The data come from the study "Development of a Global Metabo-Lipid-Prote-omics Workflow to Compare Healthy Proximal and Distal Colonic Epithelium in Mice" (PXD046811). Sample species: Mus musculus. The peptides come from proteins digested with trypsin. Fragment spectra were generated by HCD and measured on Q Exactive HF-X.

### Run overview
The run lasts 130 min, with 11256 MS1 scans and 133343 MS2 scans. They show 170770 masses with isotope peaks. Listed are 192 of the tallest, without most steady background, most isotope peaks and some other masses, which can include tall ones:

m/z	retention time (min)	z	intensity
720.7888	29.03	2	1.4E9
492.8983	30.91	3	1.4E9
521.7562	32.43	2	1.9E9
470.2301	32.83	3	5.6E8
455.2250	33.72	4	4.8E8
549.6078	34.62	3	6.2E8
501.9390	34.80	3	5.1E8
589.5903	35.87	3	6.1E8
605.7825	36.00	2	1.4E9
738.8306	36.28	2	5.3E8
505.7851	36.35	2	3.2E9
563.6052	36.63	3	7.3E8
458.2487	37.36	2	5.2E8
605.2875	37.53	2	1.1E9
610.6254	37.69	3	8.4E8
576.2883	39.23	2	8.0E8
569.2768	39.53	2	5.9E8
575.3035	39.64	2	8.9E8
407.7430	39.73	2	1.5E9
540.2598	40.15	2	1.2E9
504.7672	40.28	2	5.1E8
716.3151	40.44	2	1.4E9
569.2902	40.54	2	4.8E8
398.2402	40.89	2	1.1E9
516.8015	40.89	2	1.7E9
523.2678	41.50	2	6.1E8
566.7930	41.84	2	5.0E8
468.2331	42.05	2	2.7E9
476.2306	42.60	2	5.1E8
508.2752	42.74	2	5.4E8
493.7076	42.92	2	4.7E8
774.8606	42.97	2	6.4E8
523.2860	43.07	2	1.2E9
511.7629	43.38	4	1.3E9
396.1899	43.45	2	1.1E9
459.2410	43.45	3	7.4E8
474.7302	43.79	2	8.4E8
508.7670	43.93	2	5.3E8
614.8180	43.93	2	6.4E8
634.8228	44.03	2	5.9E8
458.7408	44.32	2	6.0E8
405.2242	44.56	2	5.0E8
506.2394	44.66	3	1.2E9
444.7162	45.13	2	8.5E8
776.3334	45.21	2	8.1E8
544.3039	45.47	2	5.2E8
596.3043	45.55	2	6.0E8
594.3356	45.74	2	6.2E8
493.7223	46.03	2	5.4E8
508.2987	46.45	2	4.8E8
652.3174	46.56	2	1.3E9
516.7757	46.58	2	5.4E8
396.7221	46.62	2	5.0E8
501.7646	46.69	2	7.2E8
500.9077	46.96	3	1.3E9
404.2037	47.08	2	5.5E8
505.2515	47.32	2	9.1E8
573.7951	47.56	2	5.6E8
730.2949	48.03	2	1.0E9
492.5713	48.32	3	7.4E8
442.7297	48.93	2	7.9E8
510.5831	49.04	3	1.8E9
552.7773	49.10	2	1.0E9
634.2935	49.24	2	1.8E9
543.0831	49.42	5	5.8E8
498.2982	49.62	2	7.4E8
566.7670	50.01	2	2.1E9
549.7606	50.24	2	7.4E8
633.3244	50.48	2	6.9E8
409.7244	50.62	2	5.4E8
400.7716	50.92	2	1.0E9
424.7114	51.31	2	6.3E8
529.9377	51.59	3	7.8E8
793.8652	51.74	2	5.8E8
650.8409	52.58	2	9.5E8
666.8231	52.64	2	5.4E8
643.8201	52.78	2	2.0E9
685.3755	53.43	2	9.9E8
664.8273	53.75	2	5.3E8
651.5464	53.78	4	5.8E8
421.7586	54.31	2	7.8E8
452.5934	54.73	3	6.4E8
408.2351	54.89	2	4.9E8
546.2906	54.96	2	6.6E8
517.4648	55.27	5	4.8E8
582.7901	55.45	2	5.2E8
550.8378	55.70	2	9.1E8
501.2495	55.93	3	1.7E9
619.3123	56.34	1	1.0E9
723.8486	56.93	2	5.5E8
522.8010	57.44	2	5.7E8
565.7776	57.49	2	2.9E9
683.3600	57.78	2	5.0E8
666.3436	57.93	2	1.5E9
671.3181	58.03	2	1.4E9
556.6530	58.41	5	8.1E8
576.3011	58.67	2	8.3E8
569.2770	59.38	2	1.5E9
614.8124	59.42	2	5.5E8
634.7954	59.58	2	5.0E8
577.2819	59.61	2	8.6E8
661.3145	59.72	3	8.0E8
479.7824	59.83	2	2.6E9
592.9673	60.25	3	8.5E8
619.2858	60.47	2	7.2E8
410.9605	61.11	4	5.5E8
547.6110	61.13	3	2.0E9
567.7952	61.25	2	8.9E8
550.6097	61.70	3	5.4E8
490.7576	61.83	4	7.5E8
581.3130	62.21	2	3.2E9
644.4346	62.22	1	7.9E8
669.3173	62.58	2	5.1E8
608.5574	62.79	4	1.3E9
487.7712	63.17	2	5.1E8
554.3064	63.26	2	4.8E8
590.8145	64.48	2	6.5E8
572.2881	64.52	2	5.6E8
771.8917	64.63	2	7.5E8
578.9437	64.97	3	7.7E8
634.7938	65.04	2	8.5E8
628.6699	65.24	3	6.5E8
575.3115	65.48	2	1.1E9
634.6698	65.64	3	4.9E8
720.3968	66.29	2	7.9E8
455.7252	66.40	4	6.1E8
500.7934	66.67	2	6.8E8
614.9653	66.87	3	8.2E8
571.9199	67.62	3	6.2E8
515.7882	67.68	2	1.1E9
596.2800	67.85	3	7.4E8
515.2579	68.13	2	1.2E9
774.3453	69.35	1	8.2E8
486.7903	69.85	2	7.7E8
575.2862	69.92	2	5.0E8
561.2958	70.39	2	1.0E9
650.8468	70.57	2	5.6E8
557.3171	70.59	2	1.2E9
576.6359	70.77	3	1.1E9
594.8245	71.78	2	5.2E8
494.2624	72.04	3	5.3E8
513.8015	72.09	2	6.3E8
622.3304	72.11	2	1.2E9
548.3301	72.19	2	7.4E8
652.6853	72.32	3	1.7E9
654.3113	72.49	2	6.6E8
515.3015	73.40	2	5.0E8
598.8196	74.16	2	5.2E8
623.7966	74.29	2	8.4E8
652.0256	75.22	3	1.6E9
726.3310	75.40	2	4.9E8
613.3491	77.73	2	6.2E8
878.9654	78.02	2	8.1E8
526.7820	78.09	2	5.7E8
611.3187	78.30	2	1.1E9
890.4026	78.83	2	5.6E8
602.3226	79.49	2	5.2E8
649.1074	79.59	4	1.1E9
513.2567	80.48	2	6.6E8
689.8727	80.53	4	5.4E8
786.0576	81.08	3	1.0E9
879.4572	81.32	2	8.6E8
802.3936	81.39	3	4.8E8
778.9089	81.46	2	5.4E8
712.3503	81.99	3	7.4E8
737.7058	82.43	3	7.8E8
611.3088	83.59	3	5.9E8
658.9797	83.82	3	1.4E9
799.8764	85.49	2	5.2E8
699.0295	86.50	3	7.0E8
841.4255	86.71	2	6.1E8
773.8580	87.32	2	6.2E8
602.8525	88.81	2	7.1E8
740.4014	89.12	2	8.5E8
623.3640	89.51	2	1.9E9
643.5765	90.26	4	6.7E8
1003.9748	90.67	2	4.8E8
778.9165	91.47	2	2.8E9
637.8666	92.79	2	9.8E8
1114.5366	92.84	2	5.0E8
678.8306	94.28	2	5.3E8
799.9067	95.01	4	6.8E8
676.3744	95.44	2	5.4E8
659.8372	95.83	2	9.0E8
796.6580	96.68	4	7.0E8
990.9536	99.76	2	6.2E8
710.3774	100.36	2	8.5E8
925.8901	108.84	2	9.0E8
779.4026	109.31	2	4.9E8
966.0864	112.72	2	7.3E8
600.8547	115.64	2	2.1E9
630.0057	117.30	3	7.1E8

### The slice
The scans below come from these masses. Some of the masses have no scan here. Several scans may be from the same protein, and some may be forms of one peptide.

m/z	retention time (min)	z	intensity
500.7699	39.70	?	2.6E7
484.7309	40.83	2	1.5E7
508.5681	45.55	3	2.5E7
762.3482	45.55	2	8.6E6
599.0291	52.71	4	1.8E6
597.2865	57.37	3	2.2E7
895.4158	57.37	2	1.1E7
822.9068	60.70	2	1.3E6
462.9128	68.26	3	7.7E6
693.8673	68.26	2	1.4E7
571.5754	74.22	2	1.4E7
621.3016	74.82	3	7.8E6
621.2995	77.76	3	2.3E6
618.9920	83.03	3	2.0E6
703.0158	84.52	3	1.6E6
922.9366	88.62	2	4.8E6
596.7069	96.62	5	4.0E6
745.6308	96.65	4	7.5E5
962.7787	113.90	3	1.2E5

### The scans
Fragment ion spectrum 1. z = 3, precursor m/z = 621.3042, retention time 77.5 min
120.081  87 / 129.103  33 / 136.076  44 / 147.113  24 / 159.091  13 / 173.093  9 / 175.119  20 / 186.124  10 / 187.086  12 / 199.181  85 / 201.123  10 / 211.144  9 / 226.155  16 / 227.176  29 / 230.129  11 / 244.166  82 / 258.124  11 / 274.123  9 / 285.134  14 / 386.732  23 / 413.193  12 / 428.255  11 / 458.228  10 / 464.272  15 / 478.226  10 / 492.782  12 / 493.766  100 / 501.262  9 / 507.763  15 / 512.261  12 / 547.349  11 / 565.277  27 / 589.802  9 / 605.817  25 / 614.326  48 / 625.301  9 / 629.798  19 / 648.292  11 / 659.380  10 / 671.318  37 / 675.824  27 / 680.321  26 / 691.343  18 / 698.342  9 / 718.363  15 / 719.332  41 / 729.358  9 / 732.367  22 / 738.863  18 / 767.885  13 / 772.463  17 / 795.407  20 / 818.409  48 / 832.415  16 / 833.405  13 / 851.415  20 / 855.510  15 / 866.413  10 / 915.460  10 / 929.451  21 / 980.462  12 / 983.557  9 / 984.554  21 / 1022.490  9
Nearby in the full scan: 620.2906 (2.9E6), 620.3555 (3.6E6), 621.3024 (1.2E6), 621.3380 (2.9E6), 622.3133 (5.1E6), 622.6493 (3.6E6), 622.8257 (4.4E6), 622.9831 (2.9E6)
Identified fragments: imm. F at 120.08 | y1-H2O+ at 129.10 | y1+ at 147.11 | y11++ at 605.82 | y13++ at 691.34 | y6+ at 718.36 | y8+ at 929.45
Top candidate: EGFFGNPLAPNPADKC[+57.0215]K (90%)

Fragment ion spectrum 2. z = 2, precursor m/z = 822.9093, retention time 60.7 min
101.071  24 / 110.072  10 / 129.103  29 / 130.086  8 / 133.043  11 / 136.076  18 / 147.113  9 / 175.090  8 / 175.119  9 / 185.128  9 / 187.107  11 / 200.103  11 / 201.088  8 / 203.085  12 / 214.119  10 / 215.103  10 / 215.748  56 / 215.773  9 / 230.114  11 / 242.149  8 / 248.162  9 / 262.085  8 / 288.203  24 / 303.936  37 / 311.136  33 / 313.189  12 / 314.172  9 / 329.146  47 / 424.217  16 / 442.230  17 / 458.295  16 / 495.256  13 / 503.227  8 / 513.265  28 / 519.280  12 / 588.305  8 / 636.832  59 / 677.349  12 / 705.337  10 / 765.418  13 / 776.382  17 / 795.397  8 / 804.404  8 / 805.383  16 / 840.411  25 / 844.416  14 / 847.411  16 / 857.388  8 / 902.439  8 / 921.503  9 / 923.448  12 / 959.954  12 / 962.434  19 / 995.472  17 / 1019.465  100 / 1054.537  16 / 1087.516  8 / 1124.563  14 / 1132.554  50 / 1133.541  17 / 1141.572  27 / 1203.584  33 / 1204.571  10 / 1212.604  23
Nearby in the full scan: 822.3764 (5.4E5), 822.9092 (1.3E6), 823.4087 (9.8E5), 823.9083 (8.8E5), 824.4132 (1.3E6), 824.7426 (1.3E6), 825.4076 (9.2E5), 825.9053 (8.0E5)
Identified fragments: imm. Q at 101.07 | y1-H2O+ at 129.10 | y1-NH3+ at 130.09 | y1+ at 147.11 | b2+ at 201.09 | internal AAA at 214.12 | internal ALG at 242.15 | b3-H2O+ at 311.14 | internal AQL at 313.19 | b3+ at 329.15 | y9++ at 424.22 | b4+ at 442.23 | b5-H2O+ at 495.26 | b5+ at 513.27 | y5+ at 519.28 | y7+ at 705.34 | y8+ at 776.38 | y9+ at 847.41 | b10-NH3+ at 923.45 | y10+ at 962.43 | y11+ at 1019.47 | y12+ at 1132.55 | y13+ at 1203.58
Top candidate: EAQLALGN[+0.9840]AAADATEAK (95%)

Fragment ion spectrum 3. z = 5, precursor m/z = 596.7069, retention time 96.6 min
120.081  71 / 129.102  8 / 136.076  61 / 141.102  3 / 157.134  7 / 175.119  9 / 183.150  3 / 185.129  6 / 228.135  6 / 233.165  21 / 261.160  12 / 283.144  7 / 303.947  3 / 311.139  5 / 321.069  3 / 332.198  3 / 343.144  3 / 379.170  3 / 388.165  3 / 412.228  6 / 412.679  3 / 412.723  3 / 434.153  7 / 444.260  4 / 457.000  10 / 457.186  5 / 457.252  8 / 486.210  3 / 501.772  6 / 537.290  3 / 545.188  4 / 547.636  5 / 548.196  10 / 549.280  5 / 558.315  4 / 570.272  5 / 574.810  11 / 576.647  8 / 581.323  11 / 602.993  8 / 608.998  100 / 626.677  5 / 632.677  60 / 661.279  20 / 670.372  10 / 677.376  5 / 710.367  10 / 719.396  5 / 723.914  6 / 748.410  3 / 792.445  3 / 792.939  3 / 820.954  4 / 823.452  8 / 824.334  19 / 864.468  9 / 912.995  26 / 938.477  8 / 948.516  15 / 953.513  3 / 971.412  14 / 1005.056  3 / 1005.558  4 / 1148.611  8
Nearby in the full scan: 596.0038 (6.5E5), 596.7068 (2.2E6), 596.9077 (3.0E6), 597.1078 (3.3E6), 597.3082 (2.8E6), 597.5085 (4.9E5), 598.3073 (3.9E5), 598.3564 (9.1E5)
Identified fragments: imm. F at 120.08 | imm. Y at 136.08 | internal IA-CO at 157.13 | y1+ at 175.12 | internal IA at 185.13 | b2+ at 228.14 | internal FI-CO at 233.17 | internal FI at 261.16 | internal YF-CO at 283.14 | internal YF at 311.14 | internal C[+57.0215]C[+57.0215] at 321.07 | internal FIA at 332.20 | internal PSGH at 379.17 | b3+ at 388.17 | y6++ at 412.23 | internal C[+57.0215]C[+57.0215]L at 434.15 | y14+++ at 547.64 | b4+ at 548.20 | internal PSGHGL at 549.28 | y9++ at 574.81 | y15+++ at 576.65 | y4+ at 581.32 | y16+++ at 609.00 | y17+++ at 632.68 | b5+ at 661.28 | y18+++ at 670.37 | y5+ at 710.37 | y19+++ at 719.40 | y12++ at 723.91 | y13++ at 792.45 | y14++ at 820.95 | y6+ at 823.45 | y15++ at 864.47 | y16++ at 913.00 | y7+ at 938.48 | y17++ at 948.52 | b7+ at 971.41 | y18++ at 1005.06 | y18++ 13C at 1005.56 | y9+ at 1148.61
Top candidate: VQC[+57.0215]C[+57.0215]LYFIAPSGHGLKPLDIEFMKR (99%)

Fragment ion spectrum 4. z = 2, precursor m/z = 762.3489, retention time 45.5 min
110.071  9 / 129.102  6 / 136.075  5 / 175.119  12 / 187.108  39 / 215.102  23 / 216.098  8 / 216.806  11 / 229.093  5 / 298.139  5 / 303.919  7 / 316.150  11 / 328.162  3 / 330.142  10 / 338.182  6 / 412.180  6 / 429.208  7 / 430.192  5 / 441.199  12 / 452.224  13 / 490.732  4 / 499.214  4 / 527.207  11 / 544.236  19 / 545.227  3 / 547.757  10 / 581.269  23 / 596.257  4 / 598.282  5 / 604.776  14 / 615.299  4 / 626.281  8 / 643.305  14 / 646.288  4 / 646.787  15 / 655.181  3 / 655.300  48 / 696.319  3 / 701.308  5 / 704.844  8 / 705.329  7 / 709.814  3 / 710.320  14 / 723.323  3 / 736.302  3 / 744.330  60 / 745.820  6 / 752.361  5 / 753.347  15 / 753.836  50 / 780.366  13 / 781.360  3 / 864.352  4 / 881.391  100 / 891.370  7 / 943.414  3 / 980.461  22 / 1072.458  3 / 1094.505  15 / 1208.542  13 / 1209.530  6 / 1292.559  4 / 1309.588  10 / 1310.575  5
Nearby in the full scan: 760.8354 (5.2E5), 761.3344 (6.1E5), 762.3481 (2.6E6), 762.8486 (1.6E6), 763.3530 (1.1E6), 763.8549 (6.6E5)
Identified fragments: imm. H at 110.07 | imm. Y at 136.08 | y1+ at 175.12 | a2+ at 187.11 | b2+ at 215.10 | internal TN at 216.10 | internal NN at 229.09 | b3-H2O+ at 298.14 | b3+ at 316.15 | internal NNV at 328.16 | internal TNN at 330.14 | y2+ at 338.18 | b4-H2O+ at 412.18 | internal VTNN at 429.21 | b4+ at 430.19 | y6++ at 441.20 | y3+ at 452.22 | y7++ at 490.73 | b5-NH3+ at 527.21 | b5+ at 544.24 | y8++ at 547.76 | y4+ at 581.27 | y9-NH3++ at 596.26 | y9++ at 604.78 | b6-NH3+ at 626.28 | b6+ at 643.31 | y10-H2O++ at 646.29 | y10-NH3++ at 646.79 | y10++ at 655.30 | y11-NH3++ at 696.32 | y11++ at 704.84 | y5+ at 744.33 | precursor-H2O++ at 753.35 | precursor-NH3++ at 753.84 | b7+ at 780.37 | y6-NH3+ at 864.35 | y6+ at 881.39 | b8+ at 943.41 | y7+ at 980.46 | b9+ at 1072.46 | y8+ at 1094.51 | y9+ at 1208.54 | y10-NH3+ at 1292.56 | y10+ at 1309.59
Top candidate: DVTNNVHYENYR (99%)

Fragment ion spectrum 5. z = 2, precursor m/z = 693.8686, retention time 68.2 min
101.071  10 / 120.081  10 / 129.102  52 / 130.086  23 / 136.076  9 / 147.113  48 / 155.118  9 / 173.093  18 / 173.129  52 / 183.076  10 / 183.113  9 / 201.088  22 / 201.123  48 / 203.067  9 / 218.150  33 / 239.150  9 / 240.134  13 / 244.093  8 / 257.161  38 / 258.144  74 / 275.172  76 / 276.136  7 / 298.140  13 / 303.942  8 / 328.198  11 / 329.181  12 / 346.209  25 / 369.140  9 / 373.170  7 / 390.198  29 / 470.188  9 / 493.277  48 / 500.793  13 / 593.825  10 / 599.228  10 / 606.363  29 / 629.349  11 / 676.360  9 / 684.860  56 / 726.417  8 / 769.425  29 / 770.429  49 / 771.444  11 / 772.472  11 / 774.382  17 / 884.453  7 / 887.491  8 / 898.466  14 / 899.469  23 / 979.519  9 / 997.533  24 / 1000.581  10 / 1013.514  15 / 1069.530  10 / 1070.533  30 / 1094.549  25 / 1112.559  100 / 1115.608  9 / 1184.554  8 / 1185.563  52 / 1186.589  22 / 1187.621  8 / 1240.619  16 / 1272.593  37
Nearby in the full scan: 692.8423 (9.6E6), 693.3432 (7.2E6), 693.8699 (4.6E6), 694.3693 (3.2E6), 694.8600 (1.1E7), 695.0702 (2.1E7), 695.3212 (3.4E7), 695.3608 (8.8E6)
Identified fragments: imm. Q at 101.07 | y1-H2O+ at 129.10 | y1-NH3+ at 130.09 | y1+ at 147.11 | a2+ at 173.09 | b2-H2O+ at 183.08 | b2+ at 201.09 | internal DQ at 244.09 | y2-H2O+ at 257.16 | y2-NH3+ at 258.14 | y2+ at 275.17 | b4-H2O+ at 369.14 | y3-NH3+ at 373.17 | y3+ at 390.20 | y8++ at 500.79 | y10++ at 593.83 | y11++ at 629.35 | precursor-H2O++ at 684.86 | y6+ at 772.47 | b8+ at 884.45 | y7+ at 887.49 | b9-H2O+ at 979.52 | b9+ at 997.53 | y8+ at 1000.58 | b10-H2O+ at 1094.55 | b10+ at 1112.56 | y9+ at 1115.61 | b11+ at 1240.62
Top candidate: EAADLDRLIDQK (99%)
Likely also present: LSDGNEYLFQAK (2+), giving b2+ at 201.12 | y2+ at 218.15 | y3+ at 346.21 | y4+ at 493.28 | y5+ at 606.36 | y6+ at 769.43 | y7+ at 898.47 | y9+ at 1069.53 | y10+ at 1184.55

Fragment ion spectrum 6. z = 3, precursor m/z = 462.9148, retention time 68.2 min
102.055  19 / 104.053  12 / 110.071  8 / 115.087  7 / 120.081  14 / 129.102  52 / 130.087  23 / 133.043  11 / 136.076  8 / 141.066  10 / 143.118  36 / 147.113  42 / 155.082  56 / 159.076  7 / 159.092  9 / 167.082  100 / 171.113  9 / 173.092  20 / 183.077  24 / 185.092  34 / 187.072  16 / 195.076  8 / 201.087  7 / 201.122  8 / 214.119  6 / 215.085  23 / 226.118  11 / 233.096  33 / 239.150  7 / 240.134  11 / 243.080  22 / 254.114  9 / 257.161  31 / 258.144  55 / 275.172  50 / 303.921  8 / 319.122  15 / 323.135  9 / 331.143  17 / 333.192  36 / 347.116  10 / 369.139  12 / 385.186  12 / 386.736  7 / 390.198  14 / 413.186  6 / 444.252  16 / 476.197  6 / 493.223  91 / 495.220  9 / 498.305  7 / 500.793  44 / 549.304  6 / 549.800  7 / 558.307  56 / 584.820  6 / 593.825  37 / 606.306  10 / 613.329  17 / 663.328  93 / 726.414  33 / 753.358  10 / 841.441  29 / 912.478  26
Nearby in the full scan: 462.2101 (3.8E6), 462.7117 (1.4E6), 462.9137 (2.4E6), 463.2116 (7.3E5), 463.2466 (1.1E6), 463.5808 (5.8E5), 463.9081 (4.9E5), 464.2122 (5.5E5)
The same neutral mass as scan 5, at another charge and at about the same time. Shared peaks include scan 5's b2+, y1+, y2+, y3+, y8++ and y10++.
Identified fragments: a1+ at 102.06 | y1-H2O+ at 129.10 | y1-NH3+ at 130.09 | y1+ at 147.11 | a2+ at 173.09 | b2-H2O+ at 183.08 | b2+ at 201.09 | b3-H2O+ at 254.11 | y2-H2O+ at 257.16 | y2-NH3+ at 258.14 | y2+ at 275.17 | b4-H2O+ at 369.14 | y6++ at 386.74 | y3+ at 390.20 | y7++ at 444.25 | internal LDRL at 498.31 | y8++ at 500.79 | y9-H2O++ at 549.30 | y9-H2O++ 13C at 549.80 | y9++ at 558.31 | y10-H2O++ at 584.82 | y10++ at 593.83 | b7-H2O+ at 753.36
Top candidate: EAADLDRLIDQK (99%)

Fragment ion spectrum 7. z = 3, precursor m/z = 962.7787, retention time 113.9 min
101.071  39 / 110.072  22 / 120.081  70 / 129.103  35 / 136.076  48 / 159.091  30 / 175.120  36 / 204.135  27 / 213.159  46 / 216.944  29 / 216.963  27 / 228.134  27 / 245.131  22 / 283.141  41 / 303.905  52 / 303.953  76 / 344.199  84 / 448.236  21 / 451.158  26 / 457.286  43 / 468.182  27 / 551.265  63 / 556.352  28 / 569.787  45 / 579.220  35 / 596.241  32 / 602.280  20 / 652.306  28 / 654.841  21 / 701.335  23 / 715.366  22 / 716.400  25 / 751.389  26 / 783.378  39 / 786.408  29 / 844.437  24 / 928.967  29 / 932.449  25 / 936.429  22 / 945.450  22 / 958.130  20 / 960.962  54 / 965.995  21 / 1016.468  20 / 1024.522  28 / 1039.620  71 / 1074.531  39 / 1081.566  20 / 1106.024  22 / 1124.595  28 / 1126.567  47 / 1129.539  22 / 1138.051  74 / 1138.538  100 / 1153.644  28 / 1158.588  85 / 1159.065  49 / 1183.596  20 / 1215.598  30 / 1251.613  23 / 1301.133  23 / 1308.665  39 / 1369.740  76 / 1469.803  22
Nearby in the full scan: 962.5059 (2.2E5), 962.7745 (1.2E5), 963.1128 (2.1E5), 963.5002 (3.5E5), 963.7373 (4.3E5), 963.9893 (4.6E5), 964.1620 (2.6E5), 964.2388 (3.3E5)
Identified fragments: no assignments
Top candidate: not identified
A peptide near this m/z would explain some peaks: IVMLVSENPLLADAAALGK (2+), giving y2+ at 204.14 | b2+ at 213.16 | b3+ at 344.20 | b4+ at 457.29 | b5+ at 556.35 | y11+ at 1039.62 | y14+ at 1369.74

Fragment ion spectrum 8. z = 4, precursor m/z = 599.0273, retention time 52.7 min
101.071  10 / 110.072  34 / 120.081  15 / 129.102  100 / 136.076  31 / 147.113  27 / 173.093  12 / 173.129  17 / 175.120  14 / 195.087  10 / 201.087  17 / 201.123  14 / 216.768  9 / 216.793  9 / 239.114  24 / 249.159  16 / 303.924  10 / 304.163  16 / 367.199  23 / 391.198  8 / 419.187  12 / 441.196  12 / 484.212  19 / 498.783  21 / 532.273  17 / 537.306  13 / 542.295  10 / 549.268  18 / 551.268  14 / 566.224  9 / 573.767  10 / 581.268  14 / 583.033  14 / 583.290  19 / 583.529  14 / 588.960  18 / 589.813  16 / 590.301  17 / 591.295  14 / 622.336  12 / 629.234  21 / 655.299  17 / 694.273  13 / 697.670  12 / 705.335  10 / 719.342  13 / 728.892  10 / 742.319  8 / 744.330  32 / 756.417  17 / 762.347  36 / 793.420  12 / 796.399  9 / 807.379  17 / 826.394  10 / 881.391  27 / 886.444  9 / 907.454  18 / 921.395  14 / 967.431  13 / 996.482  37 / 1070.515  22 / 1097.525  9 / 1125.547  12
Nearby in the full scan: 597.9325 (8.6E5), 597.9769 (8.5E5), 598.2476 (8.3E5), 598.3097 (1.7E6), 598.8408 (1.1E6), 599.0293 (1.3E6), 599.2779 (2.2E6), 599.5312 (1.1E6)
Relative to scan 4, this peptide measures about 869.40 Da heavier. The peaks in common include that scan's y1+, y4+, y5+, y6+, y6++ and y10++.
Identified fragments: imm. Q at 101.07 | imm. H at 110.07 | imm. Y at 136.08 | y1+ at 175.12 | b2+ at 239.11 | y6++ at 441.20 | y13+++ at 551.27 | y18++++ at 573.77 | y4+ at 581.27 | precursor-CH4SO++++ at 583.03 | y14+++ at 588.96 | b5+ at 629.23 | y10++ at 655.30 | b6+ at 742.32 | y5+ at 744.33 | y12++ at 762.35 | y13++ at 826.39 | y6+ at 881.39 | b8-H2O+ at 967.43
Top candidate: THM[+15.9949]QDLKDVTNNVHYENYR (99%)

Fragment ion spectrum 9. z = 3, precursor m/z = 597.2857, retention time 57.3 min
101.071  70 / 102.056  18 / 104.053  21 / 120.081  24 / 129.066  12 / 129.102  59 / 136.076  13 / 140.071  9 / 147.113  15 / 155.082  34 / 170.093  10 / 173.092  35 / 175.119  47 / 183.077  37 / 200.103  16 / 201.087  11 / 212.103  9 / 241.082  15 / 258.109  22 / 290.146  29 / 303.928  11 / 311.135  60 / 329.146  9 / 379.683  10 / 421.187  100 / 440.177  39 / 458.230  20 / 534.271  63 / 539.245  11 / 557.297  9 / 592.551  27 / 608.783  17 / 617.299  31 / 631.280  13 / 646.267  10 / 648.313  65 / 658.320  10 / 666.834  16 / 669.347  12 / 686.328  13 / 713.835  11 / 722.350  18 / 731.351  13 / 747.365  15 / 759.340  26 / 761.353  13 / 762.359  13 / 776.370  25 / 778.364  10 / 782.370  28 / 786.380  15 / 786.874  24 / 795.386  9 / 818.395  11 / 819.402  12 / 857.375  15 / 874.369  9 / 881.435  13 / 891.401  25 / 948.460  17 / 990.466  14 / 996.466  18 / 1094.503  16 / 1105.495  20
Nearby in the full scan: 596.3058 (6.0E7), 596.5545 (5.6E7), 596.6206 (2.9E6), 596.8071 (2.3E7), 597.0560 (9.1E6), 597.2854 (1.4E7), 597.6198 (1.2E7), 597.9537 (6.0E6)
Identified fragments: imm. Q at 101.07 | a1+ at 102.06 | imm. M at 104.05 | a2+ at 173.09 | y1+ at 175.12 | b2-H2O+ at 183.08 | internal AQ at 200.10 | b2+ at 201.09 | internal QE at 258.11 | y2+ at 290.15 | b3-H2O+ at 311.14 | b3+ at 329.15 | y6-H2O++ at 379.68 | y3+ at 421.19 | b4-H2O+ at 440.18 | y4+ at 534.27 | b5-H2O+ at 539.25 | y10-NH3++ at 608.78 | y10++ at 617.30 | y5+ at 648.31 | y11-NH3++ at 658.32 | y11++ at 666.83 | y12-H2O++ at 722.35 | y12++ at 731.35 | y6-NH3+ at 759.34 | y6+ at 776.37 | b7-H2O+ at 782.37 | y13-H2O++ at 786.38 | y13-NH3++ at 786.87 | y13++ at 795.39 | y7-NH3+ at 874.37 | b8-H2O+ at 881.44 | y7+ at 891.40 | y8+ at 990.47 | b9-H2O+ at 996.47 | y9+ at 1105.50
Top candidate: EAQEVKDVDQNLMDR (99%)

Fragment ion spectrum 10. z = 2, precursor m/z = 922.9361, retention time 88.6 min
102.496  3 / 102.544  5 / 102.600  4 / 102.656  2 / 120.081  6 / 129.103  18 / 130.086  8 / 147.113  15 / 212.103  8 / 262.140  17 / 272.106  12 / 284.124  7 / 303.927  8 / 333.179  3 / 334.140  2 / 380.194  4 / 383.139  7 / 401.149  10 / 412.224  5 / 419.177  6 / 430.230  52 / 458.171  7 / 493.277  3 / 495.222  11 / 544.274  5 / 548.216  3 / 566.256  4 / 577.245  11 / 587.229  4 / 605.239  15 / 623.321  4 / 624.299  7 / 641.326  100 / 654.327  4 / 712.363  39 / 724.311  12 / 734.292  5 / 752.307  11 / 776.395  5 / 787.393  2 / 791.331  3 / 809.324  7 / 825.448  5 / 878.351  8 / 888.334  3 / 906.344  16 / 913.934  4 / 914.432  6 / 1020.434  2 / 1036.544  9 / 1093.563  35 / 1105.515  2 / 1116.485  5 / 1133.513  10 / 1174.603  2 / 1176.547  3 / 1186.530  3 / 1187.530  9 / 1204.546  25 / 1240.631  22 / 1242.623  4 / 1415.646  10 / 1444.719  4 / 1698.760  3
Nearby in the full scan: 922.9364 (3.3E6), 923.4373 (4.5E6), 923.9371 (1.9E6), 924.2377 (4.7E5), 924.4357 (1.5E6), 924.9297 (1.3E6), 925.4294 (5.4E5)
Identified fragments: imm. F at 120.08 | y1-H2O+ at 129.10 | y1-NH3+ at 130.09 | y1+ at 147.11 | internal NP at 212.10 | y2+ at 262.14 | b2+ at 272.11 | internal PAD at 284.12 | y3+ at 333.18 | internal EGF at 334.14 | internal APNP at 380.19 | b3-H2O+ at 383.14 | b3+ at 401.15 | y4-H2O+ at 412.22 | y4+ at 430.23 | b4+ at 458.17 | internal PLAPN at 493.28 | internal PNPAD at 495.22 | y5+ at 544.27 | a5+ at 577.25 | b5-H2O+ at 587.23 | b5+ at 605.24 | y6-H2O+ at 623.32 | y6-NH3+ at 624.30 | y6+ at 641.33 | y7+ at 712.36 | a6+ at 724.31 | b6-H2O+ at 734.29 | b6+ at 752.31 | y15++ at 787.39 | b7+ at 809.32 | y8+ at 825.45 | b8-NH3+ at 906.34 | precursor-H2O++ at 913.93 | precursor-H2O++ 13C at 914.43 | b9+ at 1020.43 | y10+ at 1036.54 | y11+ at 1093.56 | a10+ at 1105.52 | b10-NH3+ at 1116.49 | b10+ at 1133.51 | a11+ at 1176.55 | b11-H2O+ at 1186.53 | b11-NH3+ at 1187.53 | b11+ at 1204.55 | y12+ at 1240.63 | b13+ at 1415.65 | y14+ at 1444.72 | b16+ at 1698.76
Top candidate: C[+39.9949]KEGFFGNPLAPNPADK (75%)

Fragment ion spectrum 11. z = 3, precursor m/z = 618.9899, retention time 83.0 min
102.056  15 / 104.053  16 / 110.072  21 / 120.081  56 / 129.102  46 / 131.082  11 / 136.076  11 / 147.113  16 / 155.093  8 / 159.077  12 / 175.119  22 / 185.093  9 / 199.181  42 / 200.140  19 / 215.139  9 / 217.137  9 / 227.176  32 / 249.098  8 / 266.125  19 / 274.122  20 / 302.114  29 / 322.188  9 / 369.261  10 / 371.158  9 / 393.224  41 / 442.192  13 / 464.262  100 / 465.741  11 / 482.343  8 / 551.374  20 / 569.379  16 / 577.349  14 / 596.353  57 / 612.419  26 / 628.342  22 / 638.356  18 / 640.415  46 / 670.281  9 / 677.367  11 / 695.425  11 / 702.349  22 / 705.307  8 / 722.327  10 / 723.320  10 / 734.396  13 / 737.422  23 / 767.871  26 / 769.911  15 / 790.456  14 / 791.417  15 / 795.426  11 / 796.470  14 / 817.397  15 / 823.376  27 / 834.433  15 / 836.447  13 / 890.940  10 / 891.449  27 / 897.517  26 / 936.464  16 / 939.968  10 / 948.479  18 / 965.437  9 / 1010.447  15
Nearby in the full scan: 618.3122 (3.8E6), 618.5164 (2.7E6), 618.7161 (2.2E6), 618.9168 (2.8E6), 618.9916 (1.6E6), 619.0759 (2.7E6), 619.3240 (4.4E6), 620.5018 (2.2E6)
Identified fragments: imm. E at 102.06 | imm. H at 110.07 | y1-H2O+ at 129.10 | y1+ at 147.11 | b2-NH3+ at 249.10 | b2+ at 266.13 | y5+ at 677.37 | b6-H2O+ at 705.31 | b6+ at 723.32 | y6+ at 790.46 | b8+ at 965.44
Top candidate: HQPSWSLEVLELC[+57.0215]KK as its M+1 isotope (80%)

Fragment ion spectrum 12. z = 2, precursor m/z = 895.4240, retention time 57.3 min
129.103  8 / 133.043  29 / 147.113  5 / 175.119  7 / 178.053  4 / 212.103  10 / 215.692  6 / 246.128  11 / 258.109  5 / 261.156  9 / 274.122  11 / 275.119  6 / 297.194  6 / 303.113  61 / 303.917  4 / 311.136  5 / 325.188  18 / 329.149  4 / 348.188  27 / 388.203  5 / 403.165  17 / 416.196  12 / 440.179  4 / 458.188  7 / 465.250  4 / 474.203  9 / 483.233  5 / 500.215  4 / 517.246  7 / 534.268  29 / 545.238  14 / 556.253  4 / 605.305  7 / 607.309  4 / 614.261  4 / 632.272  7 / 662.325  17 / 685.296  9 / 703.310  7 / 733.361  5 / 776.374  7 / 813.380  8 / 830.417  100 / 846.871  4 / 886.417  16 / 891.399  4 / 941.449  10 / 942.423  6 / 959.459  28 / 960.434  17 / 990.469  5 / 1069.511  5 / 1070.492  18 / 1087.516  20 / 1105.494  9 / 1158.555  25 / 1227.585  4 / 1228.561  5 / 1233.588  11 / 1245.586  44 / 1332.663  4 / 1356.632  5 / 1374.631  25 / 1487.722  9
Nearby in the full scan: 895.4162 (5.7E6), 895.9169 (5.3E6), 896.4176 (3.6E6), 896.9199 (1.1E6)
The same neutral mass as scan 9, in a different charge state and at about the same time. The peaks in common include scan 9's b3+, y1+, y4+, y6+, y7+, y8+ and y9+.
Identified fragments: y1+ at 175.12 | b3-H2O+ at 311.14 | b3+ at 329.15 | b4-H2O+ at 440.18 | b4+ at 458.19 | y4-NH3+ at 517.25 | y4+ at 534.27 | y6+ at 776.37 | precursor-H2O++ at 886.42 | y7+ at 891.40 | y8+ at 990.47 | y9+ at 1105.49 | y10+ at 1233.59 | y11+ at 1332.66
Top candidate: EAQEVKDVDQNLMDR (90%)

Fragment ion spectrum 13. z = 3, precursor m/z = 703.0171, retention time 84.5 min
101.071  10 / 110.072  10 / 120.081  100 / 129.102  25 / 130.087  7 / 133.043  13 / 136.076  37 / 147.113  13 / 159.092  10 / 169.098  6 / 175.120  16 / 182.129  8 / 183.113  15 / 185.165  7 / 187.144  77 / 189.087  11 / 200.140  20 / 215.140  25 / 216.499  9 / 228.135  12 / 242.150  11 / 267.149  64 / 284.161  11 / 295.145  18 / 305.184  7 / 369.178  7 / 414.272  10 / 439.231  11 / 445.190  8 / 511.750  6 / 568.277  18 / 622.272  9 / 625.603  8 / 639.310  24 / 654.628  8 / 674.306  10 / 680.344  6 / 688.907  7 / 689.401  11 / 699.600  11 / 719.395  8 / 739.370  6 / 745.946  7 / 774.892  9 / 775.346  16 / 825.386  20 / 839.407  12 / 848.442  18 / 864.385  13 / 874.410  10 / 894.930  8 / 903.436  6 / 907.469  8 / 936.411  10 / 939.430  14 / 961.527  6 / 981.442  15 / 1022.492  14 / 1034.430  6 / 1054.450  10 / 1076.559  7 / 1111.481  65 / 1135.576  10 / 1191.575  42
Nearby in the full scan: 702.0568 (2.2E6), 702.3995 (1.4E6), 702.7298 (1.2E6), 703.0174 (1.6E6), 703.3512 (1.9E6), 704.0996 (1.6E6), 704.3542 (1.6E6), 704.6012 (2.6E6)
Identified fragments: imm. Q at 101.07 | imm. F at 120.08 | y1+ at 175.12 | b2+ at 189.09 | b3-H2O+ at 284.16 | y8++ at 511.75 | y5+ at 680.34 | y12++ at 739.37 | y13++ at 774.89 | y14++ at 839.41 | y15-NH3++ at 894.93 | y15++ at 903.44 | y7+ at 907.47 | y8+ at 1022.49 | y9+ at 1135.58
Top candidate: STLQEANDILN[+0.9840]NLKDFDR (95%)

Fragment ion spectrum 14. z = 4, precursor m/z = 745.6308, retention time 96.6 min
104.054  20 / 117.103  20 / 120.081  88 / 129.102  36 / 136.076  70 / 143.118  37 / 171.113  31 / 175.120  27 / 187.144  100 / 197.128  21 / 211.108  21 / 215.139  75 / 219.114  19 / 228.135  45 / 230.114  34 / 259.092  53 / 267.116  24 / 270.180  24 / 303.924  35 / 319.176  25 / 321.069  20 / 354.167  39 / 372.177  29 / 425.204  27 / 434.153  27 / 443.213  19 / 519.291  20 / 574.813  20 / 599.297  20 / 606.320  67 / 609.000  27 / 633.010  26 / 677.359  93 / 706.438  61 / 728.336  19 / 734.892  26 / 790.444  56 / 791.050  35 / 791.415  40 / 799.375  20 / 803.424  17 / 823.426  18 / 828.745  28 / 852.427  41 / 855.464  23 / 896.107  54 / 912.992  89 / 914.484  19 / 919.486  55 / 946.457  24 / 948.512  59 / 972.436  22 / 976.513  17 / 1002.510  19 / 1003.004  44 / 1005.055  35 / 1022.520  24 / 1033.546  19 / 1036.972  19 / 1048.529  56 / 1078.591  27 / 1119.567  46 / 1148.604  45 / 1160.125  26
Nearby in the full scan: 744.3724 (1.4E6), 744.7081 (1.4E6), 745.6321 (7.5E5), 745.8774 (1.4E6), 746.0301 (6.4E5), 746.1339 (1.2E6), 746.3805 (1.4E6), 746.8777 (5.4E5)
Same neutral mass as scan 3, at another charge and at about the same time. Shared peaks include that scan's b2+, y1+, y9+, y9++, y16++, y16+++, y17++ and y18++.
Identified fragments: imm. M at 104.05 | imm. F at 120.08 | imm. Y at 136.08 | y1+ at 175.12 | b2-NH3+ at 211.11 | b2+ at 228.14 | internal C[+57.0215]C[+57.0215]L at 434.15 | y9++ at 574.81 | y16+++ at 609.00 | y15-H2O++ at 855.46 | y16++ at 912.99 | y17++ at 948.51 | y18++ at 1005.06 | y8-H2O+ at 1033.55 | y19++ at 1078.59 | y9+ at 1148.60 | y20++ at 1160.13
Top candidate: VQC[+57.0215]C[+57.0215]LYFIAPSGHGLKPLDIEFMKR (90%)
Likely also present: EELAEELASSLSGR (2+), giving b2+ at 259.09 | y3+ at 319.18 | b3+ at 372.18 | b4+ at 443.21 | y5+ at 519.29 | y6+ at 606.32 | y7+ at 677.36 | y8+ at 790.44 | y9+ at 919.49 | y10+ at 1048.53 | y11+ at 1119.57

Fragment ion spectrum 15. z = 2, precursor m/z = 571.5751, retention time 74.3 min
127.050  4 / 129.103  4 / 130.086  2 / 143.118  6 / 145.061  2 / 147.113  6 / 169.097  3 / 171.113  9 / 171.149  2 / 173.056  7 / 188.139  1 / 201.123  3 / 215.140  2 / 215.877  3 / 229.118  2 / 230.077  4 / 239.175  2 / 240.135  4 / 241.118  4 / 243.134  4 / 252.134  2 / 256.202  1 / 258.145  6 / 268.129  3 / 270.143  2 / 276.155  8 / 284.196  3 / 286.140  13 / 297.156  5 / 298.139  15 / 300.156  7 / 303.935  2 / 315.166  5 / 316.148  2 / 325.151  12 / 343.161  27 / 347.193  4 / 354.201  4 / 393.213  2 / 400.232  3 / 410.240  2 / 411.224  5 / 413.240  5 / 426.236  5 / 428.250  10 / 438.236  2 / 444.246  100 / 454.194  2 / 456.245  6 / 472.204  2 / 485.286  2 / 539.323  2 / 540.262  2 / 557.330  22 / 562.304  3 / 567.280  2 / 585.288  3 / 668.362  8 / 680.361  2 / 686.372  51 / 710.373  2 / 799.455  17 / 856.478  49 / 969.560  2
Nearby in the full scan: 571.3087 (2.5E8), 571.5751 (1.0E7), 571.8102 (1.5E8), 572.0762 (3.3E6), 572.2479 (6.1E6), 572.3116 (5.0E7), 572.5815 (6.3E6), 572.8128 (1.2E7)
Identified fragments: no assignments
Top candidate: no confident match

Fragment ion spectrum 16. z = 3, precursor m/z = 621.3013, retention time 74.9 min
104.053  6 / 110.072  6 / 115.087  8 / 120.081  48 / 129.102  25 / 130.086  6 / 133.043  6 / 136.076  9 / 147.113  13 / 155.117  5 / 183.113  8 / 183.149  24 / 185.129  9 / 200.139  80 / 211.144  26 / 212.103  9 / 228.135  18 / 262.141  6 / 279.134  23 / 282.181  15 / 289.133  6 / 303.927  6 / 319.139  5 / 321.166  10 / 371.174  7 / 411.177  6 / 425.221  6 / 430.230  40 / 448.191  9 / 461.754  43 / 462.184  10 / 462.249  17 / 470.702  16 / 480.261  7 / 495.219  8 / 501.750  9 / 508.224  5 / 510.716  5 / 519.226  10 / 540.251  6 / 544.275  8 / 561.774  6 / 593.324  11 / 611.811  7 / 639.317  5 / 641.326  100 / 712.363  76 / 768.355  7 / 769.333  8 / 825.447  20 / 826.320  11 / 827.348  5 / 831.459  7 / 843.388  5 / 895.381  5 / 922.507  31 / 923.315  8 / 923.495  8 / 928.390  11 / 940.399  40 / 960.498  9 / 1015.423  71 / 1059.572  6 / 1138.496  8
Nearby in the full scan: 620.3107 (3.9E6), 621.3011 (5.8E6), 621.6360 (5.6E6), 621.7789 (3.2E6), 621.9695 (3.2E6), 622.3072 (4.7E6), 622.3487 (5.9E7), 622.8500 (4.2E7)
Identified fragments: imm. F at 120.08 | y1-H2O+ at 129.10 | y1-NH3+ at 130.09 | a1+ at 133.04 | y1+ at 147.11 | internal PL-CO at 183.15 | internal LA at 185.13 | internal PL at 211.14 | internal NP at 212.10 | y2+ at 262.14 | internal PLA at 282.18 | b2+ at 289.13 | internal FGN at 319.14 | y6++ at 321.17 | y4+ at 430.23 | y9++ at 461.75 | b8++ at 470.70 | internal PNPAD at 495.22 | b9-NH3++ at 510.72 | b9++ at 519.23 | y5+ at 544.28 | y12-H2O++ at 611.81 | y6+ at 641.33 | y7+ at 712.36 | b6+ at 769.33 | y8+ at 825.45 | y9+ at 922.51 | b8+ at 940.40
Top candidate: C[+57.0215]KEGFFGNPLAPNPADK (99%)
Likely also present: NISC[+57.0215]EVDMFK (2+), giving b2+ at 228.14 | y3+ at 425.22 | y4+ at 540.25 | y5+ at 639.32 | y6+ at 768.36 | y7+ at 928.39 | y8+ at 1015.42

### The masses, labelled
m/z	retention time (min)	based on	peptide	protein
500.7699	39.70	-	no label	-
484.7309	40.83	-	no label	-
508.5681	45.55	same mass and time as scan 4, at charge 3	DVTNNVHYENYR	Septin7
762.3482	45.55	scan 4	DVTNNVHYENYR	Septin7
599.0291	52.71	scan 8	THM[+15.9949]QDLKDVTNNVHYENYR	Septin7
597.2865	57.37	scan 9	EAQEVKDVDQNLMDR	Lamc1
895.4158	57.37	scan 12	EAQEVKDVDQNLMDR	Lamc1
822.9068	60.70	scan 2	EAQLALGN[+0.9840]AAADATEAK	Lamc1
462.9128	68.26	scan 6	EAADLDRLIDQK	Lamc1
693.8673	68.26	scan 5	EAADLDRLIDQK	Lamc1
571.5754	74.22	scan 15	no label	-
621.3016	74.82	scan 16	C[+57.0215]KEGFFGNPLAPNPADK	Lamc1
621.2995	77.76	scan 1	EGFFGNPLAPNPADKC[+57.0215]K	Lamc1
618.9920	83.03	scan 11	HQPSWSLEVLELC[+57.0215]KK as its M+1 isotope (uncertain)	Ada, if the peptide is right
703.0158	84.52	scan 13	STLQEANDILN[+0.9840]NLKDFDR	Lamc1
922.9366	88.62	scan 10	C[+39.9949]KEGFFGNPLAPNPADK (uncertain)	Lamc1, if the peptide is right
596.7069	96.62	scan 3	VQC[+57.0215]C[+57.0215]LYFIAPSGHGLKPLDIEFMKR	Septin7
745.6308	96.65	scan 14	VQC[+57.0215]C[+57.0215]LYFIAPSGHGLKPLDIEFMKR	Septin7
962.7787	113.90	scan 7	no label	-

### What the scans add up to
- Scans 1, 2, 5, 6, 9, 12, 13 and 16: 6 peptides of Laminin subunit gamma-1 (Lamc1, P02468). These scans cover residues 862-880, 1086-1100, 1290-1301, 1356-1373 and 1405-1421 of its 1607 residues. Scan 10 may belong here too.
- Scans 3, 4, 8 and 14: 3 peptides of Septin-7 (Septin7, O55131). These scans cover residues 157-181 and 291-309 of its 436 residues.